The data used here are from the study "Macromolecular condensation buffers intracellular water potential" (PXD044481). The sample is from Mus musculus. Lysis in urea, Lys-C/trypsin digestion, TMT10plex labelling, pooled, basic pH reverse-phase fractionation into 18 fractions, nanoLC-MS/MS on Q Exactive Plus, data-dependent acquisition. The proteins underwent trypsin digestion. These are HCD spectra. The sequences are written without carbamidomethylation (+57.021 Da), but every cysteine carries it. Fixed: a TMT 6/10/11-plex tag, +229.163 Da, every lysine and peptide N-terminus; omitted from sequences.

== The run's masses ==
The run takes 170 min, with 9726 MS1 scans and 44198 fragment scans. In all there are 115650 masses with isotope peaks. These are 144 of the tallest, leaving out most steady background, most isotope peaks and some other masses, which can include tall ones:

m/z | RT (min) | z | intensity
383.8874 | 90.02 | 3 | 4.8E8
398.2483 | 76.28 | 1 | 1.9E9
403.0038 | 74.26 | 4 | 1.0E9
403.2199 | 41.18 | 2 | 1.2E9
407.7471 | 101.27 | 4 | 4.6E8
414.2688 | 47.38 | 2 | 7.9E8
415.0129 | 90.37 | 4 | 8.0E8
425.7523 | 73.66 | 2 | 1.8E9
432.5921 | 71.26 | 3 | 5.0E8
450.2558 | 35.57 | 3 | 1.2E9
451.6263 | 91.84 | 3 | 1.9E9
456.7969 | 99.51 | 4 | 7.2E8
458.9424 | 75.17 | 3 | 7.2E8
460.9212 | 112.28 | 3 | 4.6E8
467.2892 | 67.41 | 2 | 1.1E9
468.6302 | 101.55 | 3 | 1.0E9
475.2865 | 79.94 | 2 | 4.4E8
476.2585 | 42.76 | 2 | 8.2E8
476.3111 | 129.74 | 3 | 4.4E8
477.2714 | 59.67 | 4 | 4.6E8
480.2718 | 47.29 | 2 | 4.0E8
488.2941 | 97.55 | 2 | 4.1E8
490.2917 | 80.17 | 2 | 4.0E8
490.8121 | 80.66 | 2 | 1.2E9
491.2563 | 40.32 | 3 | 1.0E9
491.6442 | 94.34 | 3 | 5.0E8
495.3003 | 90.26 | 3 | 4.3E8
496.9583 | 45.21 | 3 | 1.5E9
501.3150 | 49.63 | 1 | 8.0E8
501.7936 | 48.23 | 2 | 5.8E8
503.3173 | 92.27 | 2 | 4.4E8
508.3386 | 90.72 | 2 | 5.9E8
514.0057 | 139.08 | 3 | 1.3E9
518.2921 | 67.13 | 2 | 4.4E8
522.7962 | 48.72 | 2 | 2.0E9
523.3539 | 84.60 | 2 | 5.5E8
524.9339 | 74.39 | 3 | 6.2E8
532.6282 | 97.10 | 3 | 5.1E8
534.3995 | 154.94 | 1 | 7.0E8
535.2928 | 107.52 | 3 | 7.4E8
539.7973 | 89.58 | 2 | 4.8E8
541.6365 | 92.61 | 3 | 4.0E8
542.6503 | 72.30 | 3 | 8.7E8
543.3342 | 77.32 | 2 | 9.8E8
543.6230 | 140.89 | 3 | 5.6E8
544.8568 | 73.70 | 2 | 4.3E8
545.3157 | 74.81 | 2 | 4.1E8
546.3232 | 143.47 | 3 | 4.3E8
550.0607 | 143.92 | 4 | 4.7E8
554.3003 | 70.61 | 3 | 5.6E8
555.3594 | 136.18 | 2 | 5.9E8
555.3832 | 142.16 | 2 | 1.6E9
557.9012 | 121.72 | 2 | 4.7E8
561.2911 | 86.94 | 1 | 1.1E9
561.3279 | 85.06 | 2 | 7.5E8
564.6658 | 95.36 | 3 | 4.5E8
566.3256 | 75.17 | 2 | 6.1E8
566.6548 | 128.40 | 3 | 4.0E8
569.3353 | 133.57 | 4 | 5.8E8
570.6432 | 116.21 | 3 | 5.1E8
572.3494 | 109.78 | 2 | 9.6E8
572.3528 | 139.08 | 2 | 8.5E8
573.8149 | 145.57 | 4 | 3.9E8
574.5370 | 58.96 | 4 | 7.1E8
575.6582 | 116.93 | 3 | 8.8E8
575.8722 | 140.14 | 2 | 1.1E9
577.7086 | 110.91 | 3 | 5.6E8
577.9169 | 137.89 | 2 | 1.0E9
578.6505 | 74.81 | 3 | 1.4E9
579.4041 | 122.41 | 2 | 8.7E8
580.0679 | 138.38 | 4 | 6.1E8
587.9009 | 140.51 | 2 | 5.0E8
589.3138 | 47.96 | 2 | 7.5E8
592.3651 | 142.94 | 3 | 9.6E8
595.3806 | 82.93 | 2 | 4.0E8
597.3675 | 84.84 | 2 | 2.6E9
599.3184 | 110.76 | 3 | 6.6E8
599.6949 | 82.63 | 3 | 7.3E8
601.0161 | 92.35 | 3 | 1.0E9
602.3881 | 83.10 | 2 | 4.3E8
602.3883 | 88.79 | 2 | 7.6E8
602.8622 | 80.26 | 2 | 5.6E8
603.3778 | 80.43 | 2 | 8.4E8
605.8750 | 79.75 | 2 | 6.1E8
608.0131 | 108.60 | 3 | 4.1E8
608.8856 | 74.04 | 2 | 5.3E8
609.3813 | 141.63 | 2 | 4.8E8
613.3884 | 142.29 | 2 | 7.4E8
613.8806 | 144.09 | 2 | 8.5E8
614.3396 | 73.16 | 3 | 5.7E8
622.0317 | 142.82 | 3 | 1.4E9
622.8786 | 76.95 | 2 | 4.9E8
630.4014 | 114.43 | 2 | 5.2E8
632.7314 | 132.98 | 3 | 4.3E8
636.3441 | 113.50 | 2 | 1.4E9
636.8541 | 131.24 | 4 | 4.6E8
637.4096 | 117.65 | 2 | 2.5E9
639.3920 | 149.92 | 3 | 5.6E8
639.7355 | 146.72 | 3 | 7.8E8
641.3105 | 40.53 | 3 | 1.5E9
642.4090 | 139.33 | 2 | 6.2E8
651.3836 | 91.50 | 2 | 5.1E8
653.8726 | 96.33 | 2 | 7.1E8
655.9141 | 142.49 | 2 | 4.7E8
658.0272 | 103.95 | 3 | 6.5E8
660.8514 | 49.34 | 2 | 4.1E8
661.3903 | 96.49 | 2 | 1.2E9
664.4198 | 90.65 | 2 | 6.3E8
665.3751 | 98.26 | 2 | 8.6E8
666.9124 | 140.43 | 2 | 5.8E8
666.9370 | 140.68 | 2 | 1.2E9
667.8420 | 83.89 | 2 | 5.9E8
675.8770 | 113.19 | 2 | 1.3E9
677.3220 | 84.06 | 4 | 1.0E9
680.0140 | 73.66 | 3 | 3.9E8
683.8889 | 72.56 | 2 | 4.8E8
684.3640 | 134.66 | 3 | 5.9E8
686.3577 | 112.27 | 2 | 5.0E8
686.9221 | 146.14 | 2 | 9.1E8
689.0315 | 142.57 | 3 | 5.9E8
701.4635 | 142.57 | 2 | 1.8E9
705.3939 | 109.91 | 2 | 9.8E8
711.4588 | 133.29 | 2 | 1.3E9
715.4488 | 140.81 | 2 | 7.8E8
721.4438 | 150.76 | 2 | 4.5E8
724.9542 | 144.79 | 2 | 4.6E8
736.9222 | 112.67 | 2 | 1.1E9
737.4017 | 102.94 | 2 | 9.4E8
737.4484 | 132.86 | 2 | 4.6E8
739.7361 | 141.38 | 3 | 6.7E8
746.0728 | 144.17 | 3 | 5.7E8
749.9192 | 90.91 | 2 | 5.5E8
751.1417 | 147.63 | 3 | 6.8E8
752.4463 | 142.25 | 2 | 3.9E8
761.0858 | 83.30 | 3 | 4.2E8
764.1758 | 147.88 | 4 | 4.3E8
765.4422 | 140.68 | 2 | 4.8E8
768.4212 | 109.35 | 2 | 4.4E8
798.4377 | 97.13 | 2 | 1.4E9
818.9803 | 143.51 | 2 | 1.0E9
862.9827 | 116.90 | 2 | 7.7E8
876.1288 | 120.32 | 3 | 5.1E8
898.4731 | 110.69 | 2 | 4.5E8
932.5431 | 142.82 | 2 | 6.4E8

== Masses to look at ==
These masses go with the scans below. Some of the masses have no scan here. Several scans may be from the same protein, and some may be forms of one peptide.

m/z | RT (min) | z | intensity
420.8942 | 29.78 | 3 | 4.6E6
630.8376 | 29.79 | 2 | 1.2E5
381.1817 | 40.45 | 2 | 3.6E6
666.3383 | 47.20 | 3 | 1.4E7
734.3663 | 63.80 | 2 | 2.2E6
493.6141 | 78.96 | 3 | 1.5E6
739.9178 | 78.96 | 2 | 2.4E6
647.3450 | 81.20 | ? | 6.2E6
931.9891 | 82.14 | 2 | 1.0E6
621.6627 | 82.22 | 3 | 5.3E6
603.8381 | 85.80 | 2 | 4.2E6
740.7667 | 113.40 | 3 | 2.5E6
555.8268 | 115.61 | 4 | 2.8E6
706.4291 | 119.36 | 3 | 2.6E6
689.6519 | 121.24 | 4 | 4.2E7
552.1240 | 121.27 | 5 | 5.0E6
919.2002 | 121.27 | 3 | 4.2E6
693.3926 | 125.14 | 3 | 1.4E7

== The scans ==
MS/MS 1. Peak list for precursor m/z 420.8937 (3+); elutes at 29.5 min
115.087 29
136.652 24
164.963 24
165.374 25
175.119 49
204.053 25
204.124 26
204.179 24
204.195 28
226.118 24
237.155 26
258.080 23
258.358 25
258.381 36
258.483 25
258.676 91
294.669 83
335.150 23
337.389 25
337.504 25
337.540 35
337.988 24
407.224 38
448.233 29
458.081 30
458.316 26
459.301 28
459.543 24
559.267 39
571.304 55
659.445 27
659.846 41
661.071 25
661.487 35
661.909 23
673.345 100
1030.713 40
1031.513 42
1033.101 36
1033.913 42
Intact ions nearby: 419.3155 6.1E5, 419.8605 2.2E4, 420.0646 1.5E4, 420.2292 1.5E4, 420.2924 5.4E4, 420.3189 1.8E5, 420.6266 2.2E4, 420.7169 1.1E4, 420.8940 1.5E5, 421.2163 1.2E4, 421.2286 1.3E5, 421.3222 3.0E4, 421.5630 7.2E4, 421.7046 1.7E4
Ranked matches:
  SRDPQLCR (confidence 98%)
Protein: Nuclear protein localization protein 4 homolog (Nploc4, P60670)
Interpreted peaks:
115.087 29 ?
136.652 24 ?
164.963 24 ?
165.374 25 ?
175.119 49 y1
204.053 25 ?
204.124 26 ?
204.179 24 ?
204.195 28 ?
226.118 24 ?
237.155 26 b2++
258.080 23 ?
258.358 25 ?
258.381 36 ?
258.483 25 ?
258.676 91 ?
294.669 83 b3++
335.150 23 y2
337.389 25 ?
337.504 25 ?
337.540 35 ?
337.988 24 ?
407.224 38 b5++
448.233 29 y3
458.081 30 ?
458.316 26 ?
459.301 28 ?
459.543 24 ?
559.267 39 y4-NH3
571.304 55 b3-NH3
659.445 27 ?
659.846 41 ?
661.071 25 ?
661.487 35 ?
661.909 23 ?
673.345 100 y5
1030.713 40 ?
1031.513 42 ?
1033.101 36 ?
1033.913 42 ?

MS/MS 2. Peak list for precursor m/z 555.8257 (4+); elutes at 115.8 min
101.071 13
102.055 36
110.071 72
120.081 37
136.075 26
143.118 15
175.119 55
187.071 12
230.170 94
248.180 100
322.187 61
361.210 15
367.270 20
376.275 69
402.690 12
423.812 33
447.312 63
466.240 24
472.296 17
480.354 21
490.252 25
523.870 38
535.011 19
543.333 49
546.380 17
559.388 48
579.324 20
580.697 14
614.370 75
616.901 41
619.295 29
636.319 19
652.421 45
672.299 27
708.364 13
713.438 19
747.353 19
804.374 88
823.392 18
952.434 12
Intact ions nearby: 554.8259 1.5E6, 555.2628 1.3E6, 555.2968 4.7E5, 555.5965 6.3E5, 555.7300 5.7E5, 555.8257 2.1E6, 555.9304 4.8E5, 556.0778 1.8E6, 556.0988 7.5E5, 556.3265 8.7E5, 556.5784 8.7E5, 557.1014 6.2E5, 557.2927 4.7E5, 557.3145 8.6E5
Ranked matches:
  MEEQGLADASLLKK (confidence 99%)
Protein: Ataxin-10 (Atxn10, P28658)
Interpreted peaks:
101.071 13 imm. Q
102.055 36 imm. E
110.071 72 ?
120.081 37 ?
136.075 26 ?
143.118 15 ?
175.119 55 ?
187.071 12 ?
230.170 94 tag ion
248.180 100 ?
322.187 61 ?
361.210 15 b1
367.270 20 y2++
376.275 69 y1
402.690 12 ?
423.812 33 y3++
447.312 63 ?
466.240 24 ?
472.296 17 ?
480.354 21 y4++
490.252 25 b2
523.870 38 y5++
535.011 19 ?
543.333 49 ?
546.380 17 ?
559.388 48 y6++
579.324 20 ?
580.697 14 ?
614.370 75 ?
616.901 41 y7++
619.295 29 b3
636.319 19 ?
652.421 45 y8++
672.299 27 ?
708.364 13 ?
713.438 19 ?
747.353 19 b4
804.374 88 b5
823.392 18 ?
952.434 12 ?

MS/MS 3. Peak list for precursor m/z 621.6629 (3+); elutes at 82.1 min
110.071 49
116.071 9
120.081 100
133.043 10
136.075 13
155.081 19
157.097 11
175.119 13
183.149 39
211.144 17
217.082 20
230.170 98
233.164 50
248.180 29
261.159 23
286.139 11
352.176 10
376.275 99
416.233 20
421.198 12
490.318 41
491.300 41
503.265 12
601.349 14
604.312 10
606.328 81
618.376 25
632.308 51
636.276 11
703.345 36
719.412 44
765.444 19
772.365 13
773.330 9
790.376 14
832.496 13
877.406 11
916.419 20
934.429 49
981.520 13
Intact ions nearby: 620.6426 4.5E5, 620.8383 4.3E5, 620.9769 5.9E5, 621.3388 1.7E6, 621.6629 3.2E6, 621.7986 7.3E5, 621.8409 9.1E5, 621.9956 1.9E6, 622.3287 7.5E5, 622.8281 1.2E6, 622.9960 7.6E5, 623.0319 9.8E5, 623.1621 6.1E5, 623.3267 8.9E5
Ranked matches:
  ADSEASSGPLLDDK (confidence 99%)
Protein: SLIT-ROBO Rho GTPase-activating protein 3 (Srgap3, Q812A2)
Interpreted peaks:
110.071 49 ?
116.071 9 ?
120.081 100 ?
133.043 10 ?
136.075 13 ?
155.081 19 internal-GP
157.097 11 ?
175.119 13 ?
183.149 39 internal-PL-CO
211.144 17 internal-PL
217.082 20 internal-SE
230.170 98 tag ion
233.164 50 ?
248.180 29 ?
261.159 23 ?
286.139 11 ?
352.176 10 ?
376.275 99 y1
416.233 20 b2
421.198 12 ?
490.318 41 ?
491.300 41 y2
503.265 12 b3
601.349 14 ?
604.312 10 a4
606.328 81 y3
618.376 25 ?
632.308 51 b4
636.276 11 ?
703.345 36 b5
719.412 44 y4
765.444 19 ?
772.365 13 b6-H2O
773.330 9 ?
790.376 14 b6
832.496 13 y5
877.406 11 b7
916.419 20 b8-H2O
934.429 49 b8
981.520 13 ?

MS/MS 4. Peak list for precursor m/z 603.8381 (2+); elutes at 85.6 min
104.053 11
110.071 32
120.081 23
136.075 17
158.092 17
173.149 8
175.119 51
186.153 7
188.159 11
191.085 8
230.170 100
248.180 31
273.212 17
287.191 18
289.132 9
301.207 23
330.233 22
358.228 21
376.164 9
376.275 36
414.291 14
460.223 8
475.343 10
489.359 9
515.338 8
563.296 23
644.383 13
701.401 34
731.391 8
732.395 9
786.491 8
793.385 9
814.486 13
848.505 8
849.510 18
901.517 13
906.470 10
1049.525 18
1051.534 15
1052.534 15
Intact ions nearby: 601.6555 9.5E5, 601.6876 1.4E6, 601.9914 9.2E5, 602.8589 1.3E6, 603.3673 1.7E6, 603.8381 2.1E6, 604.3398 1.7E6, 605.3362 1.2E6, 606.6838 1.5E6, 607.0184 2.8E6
Ranked matches:
  ALTEGLSMR (confidence 99%)
Protein: SLIT-ROBO Rho GTPase-activating protein 3 (Srgap3, Q812A2)
Interpreted peaks:
104.053 11 imm. M
110.071 32 ?
120.081 23 ?
136.075 17 ?
158.092 17 y1-NH3
173.149 8 ?
175.119 51 y1
186.153 7 ?
188.159 11 ?
191.085 8 ?
230.170 100 tag ion
248.180 31 ?
273.212 17 a1
287.191 18 ?
289.132 9 y2-NH3
301.207 23 b1
330.233 22 ?
358.228 21 ?
376.164 9 y3-NH3
376.275 36 ?
414.291 14 b2
460.223 8 ?
475.343 10 ?
489.359 9 ?
515.338 8 b3
563.296 23 y5
644.383 13 b4
701.401 34 b5
731.391 8 ?
732.395 9 ?
786.491 8 a6
793.385 9 y7
814.486 13 b6
848.505 8 ?
849.510 18 ?
901.517 13 b7
906.470 10 y8
1049.525 18 ?
1051.534 15 ?
1052.534 15 ?

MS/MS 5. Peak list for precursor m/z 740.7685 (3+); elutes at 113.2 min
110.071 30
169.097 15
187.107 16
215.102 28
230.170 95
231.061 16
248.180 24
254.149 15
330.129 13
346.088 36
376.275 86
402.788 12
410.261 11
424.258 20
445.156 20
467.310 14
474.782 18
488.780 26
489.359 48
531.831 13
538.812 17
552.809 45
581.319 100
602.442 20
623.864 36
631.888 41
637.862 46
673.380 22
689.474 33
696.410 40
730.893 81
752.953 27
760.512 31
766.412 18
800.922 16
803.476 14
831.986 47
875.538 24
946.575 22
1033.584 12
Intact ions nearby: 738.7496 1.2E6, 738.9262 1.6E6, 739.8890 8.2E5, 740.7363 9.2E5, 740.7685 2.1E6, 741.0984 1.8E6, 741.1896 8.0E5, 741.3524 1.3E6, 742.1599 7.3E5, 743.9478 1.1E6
Ranked matches:
  KMEEQGLADASLLK (confidence 99%)
Protein: Ataxin-10 (Atxn10, P28658)
Interpreted peaks:
110.071 30 ?
169.097 15 ?
187.107 16 ?
215.102 28 ?
230.170 95 tag ion
231.061 16 ?
248.180 24 ?
254.149 15 ?
330.129 13 ?
346.088 36 ?
376.275 86 y1
402.788 12 ?
410.261 11 ?
424.258 20 b3++
445.156 20 ?
467.310 14 ?
474.782 18 ?
488.780 26 b4++
489.359 48 y2
531.831 13 ?
538.812 17 ?
552.809 45 b5++
581.319 100 b6++
602.442 20 y3
623.864 36 ?
631.888 41 ?
637.862 46 b7++
673.380 22 b8++
689.474 33 y4
696.410 40 ?
730.893 81 b9++
752.953 27 ?
760.512 31 y5
766.412 18 b10++
800.922 16 b11-H2O++
803.476 14 ?
831.986 47 ?
875.538 24 y6
946.575 22 y7
1033.584 12 ?

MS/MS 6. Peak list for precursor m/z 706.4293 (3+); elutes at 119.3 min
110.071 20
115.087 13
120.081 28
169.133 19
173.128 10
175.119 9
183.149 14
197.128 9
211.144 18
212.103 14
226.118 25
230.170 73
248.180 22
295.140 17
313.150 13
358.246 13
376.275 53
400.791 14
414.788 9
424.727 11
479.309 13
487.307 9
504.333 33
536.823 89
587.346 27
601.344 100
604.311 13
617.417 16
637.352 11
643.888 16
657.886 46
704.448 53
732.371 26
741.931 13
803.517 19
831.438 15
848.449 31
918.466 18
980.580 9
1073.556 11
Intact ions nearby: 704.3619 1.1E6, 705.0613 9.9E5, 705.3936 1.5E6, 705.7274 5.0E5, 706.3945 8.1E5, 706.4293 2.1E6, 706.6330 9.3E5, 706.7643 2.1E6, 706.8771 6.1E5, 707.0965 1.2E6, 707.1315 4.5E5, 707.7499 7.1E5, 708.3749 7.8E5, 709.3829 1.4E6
Ranked matches:
  KQLEDELVSLQK (confidence 99%)
Protein: Tropomyosin alpha-1 chain (Tpm1, P58771)
Interpreted peaks:
110.071 20 ?
115.087 13 ?
120.081 28 ?
169.133 19 ?
173.128 10 ?
175.119 9 ?
183.149 14 ?
197.128 9 ?
211.144 18 ?
212.103 14 ?
226.118 25 ?
230.170 73 tag ion
248.180 22 ?
295.140 17 ?
313.150 13 ?
358.246 13 b2++
376.275 53 y1
400.791 14 ?
414.788 9 b3++
424.727 11 ?
479.309 13 b4++
487.307 9 y2-NH3
504.333 33 y2
536.823 89 b5++
587.346 27 ?
601.344 100 b6++
604.311 13 ?
617.417 16 y3
637.352 11 ?
643.888 16 ?
657.886 46 b7++
704.448 53 y4
732.371 26 ?
741.931 13 b9-H2O++
803.517 19 y5
831.438 15 ?
848.449 31 ?
918.466 18 ?
980.580 9 ?
1073.556 11 ?

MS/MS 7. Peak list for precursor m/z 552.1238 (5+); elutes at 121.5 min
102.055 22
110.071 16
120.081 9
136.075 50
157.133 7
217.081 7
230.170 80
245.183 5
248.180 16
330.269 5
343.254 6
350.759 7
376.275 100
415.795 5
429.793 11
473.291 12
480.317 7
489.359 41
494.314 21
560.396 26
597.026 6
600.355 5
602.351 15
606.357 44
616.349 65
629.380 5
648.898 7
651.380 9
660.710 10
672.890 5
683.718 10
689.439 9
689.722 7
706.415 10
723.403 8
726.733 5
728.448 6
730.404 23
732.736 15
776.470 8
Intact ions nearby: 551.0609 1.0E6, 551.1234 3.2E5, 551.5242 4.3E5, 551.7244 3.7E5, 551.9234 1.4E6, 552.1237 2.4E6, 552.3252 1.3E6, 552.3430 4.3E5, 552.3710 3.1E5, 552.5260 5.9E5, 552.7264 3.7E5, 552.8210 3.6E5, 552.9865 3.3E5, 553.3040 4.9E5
Ranked matches:
  LKGTEDELDKYSEALK at M+1 (confidence 99%)
Protein: Tropomyosin alpha-1 chain (Tpm1, P58771) (or a close relative)
Interpreted peaks:
102.055 22 imm. E
110.071 16 ?
120.081 9 ?
136.075 50 imm. Y
157.133 7 ?
217.081 7 internal-SE
230.170 80 tag ion
245.183 5 y2++
248.180 16 ?
330.269 5 ?
343.254 6 b1
350.759 7 b2++
376.275 100 y1
415.795 5 ?
429.793 11 b4++
473.291 12 internal-DK
480.317 7 ?
489.359 41 y2
494.314 21 b5++
560.396 26 y3
597.026 6 ?
600.355 5 ?
602.351 15 ?
606.357 44 b10+++
616.349 65 b7++
629.380 5 ?
648.898 7 y7++
651.380 9 ?
660.710 10 b11+++
672.890 5 b8++
683.718 10 ?
689.439 9 y4
689.722 7 b12+++
706.415 10 y8++
723.403 8 ?
726.733 5 ?
728.448 6 ?
730.404 23 b9++
732.736 15 b13+++
776.470 8 y5

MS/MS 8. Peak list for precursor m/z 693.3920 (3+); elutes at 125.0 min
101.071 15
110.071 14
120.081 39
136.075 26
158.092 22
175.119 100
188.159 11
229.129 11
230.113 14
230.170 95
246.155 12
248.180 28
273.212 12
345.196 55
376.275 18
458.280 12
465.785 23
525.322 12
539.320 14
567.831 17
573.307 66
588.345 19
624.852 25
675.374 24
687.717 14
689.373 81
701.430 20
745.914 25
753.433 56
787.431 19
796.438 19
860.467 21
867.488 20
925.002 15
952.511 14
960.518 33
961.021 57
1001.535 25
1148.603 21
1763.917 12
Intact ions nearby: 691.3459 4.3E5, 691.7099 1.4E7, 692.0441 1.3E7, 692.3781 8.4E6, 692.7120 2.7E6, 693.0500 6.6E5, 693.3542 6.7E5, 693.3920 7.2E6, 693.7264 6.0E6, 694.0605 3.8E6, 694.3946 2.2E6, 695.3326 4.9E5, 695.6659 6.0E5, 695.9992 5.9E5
Ranked matches:
  DIDKFGNEITQLAR (confidence 99%)
Protein: Nuclear protein localization protein 4 homolog (Nploc4, P60670)
Interpreted peaks:
101.071 15 imm. Q
110.071 14 ?
120.081 39 imm. F
136.075 26 ?
158.092 22 y1-NH3
175.119 100 y1
188.159 11 ?
229.129 11 y2-NH3
230.113 14 internal-TQ
230.170 95 tag ion
246.155 12 y2
248.180 28 ?
273.212 12 ?
345.196 55 b1
376.275 18 ?
458.280 12 b2
465.785 23 b4++
525.322 12 ?
539.320 14 b5++
567.831 17 b6++
573.307 66 b3
588.345 19 y5
624.852 25 b7++
675.374 24 ?
687.717 14 p-NH3+++
689.373 81 b8++
701.430 20 y6
745.914 25 b9++
753.433 56 y11++
787.431 19 b10-H2O++
796.438 19 b10++
860.467 21 b11++
867.488 20 y13++
925.002 15 ?
952.511 14 ?
960.518 33 ?
961.021 57 ?
1001.535 25 y9
1148.603 21 y10
1763.917 12 ?

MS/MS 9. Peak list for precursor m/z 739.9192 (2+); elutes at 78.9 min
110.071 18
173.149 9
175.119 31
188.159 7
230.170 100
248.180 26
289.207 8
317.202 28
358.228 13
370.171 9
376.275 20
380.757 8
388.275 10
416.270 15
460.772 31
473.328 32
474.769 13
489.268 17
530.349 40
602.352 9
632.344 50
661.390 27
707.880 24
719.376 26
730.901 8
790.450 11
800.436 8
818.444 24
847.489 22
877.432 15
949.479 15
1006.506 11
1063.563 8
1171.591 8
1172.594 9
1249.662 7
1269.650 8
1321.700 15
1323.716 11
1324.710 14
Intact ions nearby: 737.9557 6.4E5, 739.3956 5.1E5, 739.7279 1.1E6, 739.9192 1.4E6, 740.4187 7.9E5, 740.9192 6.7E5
Ranked matches:
  SVTDSVMGPK (confidence 99%)
Protein: Apoptotic protease-activating factor 1 (Apaf1, O88879)
Interpreted peaks:
110.071 18 ?
173.149 9 ?
175.119 31 ?
188.159 7 ?
230.170 100 tag ion
248.180 26 ?
289.207 8 a1
317.202 28 b1
358.228 13 ?
370.171 9 ?
376.275 20 y1
380.757 8 ?
388.275 10 a2
416.270 15 b2
460.772 31 ?
473.328 32 y2
474.769 13 ?
489.268 17 ?
530.349 40 y3
602.352 9 ?
632.344 50 b4
661.390 27 y4
707.880 24 ?
719.376 26 b5
730.901 8 ?
790.450 11 a6
800.436 8 b6-H2O
818.444 24 b6
847.489 22 y6
877.432 15 ?
949.479 15 b7
1006.506 11 b8
1063.563 8 y8
1171.591 8 ?
1172.594 9 ?
1249.662 7 ?
1269.650 8 ?
1321.700 15 ?
1323.716 11 ?
1324.710 14 ?

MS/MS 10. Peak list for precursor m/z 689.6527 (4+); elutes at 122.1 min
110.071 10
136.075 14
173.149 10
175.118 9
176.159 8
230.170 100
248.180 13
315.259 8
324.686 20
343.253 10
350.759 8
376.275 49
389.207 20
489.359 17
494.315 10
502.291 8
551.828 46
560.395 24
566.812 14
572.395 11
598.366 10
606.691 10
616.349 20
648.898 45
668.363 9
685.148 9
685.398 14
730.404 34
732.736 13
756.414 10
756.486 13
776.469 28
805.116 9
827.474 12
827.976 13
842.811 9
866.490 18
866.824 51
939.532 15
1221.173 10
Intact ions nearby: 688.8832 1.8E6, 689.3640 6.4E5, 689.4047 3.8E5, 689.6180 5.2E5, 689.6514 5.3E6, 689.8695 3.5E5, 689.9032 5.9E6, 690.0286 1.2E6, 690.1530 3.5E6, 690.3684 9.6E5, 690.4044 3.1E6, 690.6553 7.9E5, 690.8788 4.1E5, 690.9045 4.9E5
Ranked matches:
  LKGTEDELDKYSEALK (confidence 99%)
Protein: Tropomyosin alpha-1 chain (Tpm1, P58771) (or a close relative)
Interpreted peaks:
110.071 10 ?
136.075 14 imm. Y
173.149 10 ?
175.118 9 ?
176.159 8 ?
230.170 100 tag ion
248.180 13 ?
315.259 8 a1
324.686 20 ?
343.253 10 b1
350.759 8 b2++
376.275 49 y1
389.207 20 ?
489.359 17 y2
494.315 10 b5++
502.291 8 ?
551.828 46 b6++
560.395 24 y3
566.812 14 ?
572.395 11 ?
598.366 10 ?
606.691 10 ?
616.349 20 b7++
648.898 45 y7++
668.363 9 ?
685.148 9 p-H2O++++
685.398 14 p-NH3++++
730.404 34 b9++
732.736 13 b13+++
756.414 10 b14+++
756.486 13 ?
776.469 28 y5
805.116 9 y15+++
827.474 12 y10++
827.976 13 y10++ M+1
842.811 9 ?
866.490 18 ?
866.824 51 ?
939.532 15 y6
1221.173 10 ?

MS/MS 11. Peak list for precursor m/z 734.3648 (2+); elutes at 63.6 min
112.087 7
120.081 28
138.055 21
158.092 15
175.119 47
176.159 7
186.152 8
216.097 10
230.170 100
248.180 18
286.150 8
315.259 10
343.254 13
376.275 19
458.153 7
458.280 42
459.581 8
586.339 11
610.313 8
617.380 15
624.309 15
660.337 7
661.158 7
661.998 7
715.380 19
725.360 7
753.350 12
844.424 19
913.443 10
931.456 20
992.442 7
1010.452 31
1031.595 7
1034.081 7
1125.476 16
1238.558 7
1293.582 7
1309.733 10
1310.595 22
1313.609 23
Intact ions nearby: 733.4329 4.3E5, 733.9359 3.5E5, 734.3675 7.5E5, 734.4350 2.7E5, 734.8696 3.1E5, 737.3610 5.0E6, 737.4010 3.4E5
Ranked matches:
  LDQEESFSQR (confidence 99%)
Protein: Apoptotic protease-activating factor 1 (Apaf1, O88879)
Interpreted peaks:
112.087 7 imm. R-NH3
120.081 28 imm. F
138.055 21 ?
158.092 15 y1-NH3
175.119 47 y1
176.159 7 ?
186.152 8 ?
216.097 10 internal-SQ
230.170 100 tag ion
248.180 18 ?
286.150 8 y2-NH3
315.259 10 a1
343.254 13 b1
376.275 19 ?
458.153 7 ?
458.280 42 b2
459.581 8 ?
586.339 11 b3
610.313 8 ?
617.380 15 ?
624.309 15 y5
660.337 7 ?
661.158 7 ?
661.998 7 ?
715.380 19 b4
725.360 7 p-H2O++
753.350 12 y6
844.424 19 b5
913.443 10 b6-H2O
931.456 20 b6
992.442 7 y8-H2O
1010.452 31 y8
1031.595 7 ?
1034.081 7 ?
1125.476 16 y9
1238.558 7 ?
1293.582 7 ?
1309.733 10 ?
1310.595 22 ?
1313.609 23 ?

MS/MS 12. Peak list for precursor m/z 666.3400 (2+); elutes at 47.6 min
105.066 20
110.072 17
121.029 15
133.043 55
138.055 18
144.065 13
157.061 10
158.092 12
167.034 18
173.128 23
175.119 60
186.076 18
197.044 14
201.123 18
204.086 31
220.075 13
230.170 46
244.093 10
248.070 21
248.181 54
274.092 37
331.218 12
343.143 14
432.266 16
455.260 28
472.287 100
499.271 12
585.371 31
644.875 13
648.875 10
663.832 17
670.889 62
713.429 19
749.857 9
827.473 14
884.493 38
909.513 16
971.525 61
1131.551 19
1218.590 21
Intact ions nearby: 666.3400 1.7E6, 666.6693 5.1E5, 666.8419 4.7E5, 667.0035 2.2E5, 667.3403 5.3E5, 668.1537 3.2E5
Ranked matches: no peptide assigned

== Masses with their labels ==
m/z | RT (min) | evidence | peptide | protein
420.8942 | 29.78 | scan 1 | SRDPQLCR | Nploc4
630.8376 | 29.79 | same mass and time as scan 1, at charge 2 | SRDPQLCR | Nploc4
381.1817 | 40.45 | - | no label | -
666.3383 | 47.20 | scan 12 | no label | -
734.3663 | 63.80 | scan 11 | LDQEESFSQR | Apaf1
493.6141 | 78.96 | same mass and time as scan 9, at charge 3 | SVTDSVMGPK | Apaf1
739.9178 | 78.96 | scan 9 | SVTDSVMGPK | Apaf1
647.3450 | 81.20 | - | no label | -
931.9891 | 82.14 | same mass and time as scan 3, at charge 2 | ADSEASSGPLLDDK | Srgap3
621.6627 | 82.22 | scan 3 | ADSEASSGPLLDDK | Srgap3
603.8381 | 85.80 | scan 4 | ALTEGLSMR | Srgap3
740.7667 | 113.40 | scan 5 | KMEEQGLADASLLK | Atxn10
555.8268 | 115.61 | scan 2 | MEEQGLADASLLKK | Atxn10
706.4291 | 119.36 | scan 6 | KQLEDELVSLQK | Tpm1
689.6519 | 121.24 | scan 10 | LKGTEDELDKYSEALK | Tpm1 (or a close relative)
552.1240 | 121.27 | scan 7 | LKGTEDELDKYSEALK at M+1 | Tpm1 (or a close relative)
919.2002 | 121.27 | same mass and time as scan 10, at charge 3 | LKGTEDELDKYSEALK | Tpm1 (or a close relative)
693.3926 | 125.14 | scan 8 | DIDKFGNEITQLAR | Nploc4

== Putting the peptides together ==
- Scans 1 and 8: 2 peptides of Nuclear protein localization protein 4 homolog (Nploc4, P60670). These scans cover residues 124-131 and 428-441 of its 608 residues.
- Scans 2 and 5: 2 peptides of Ataxin-10 (Atxn10, P28658). These scans cover residues 438-452 of its 475 residues.
- Scans 3 and 4: 2 peptides of SLIT-ROBO Rho GTPase-activating protein 3 (Srgap3, Q812A2). These scans cover residues 815-828 and 930-938 of its 1099 residues.
- Scans 6, 7 and 10: 2 peptides of Tropomyosin alpha-1 chain (Tpm1, P58771). These scans cover residues 37-48 and 50-65 of its 284 residues. 1 of the peptides could also come from a close relative.
- Scans 9 and 11: 2 peptides of Apoptotic protease-activating factor 1 (Apaf1, O88879). These scans cover residues 206-215 and 268-277 of its 1249 residues.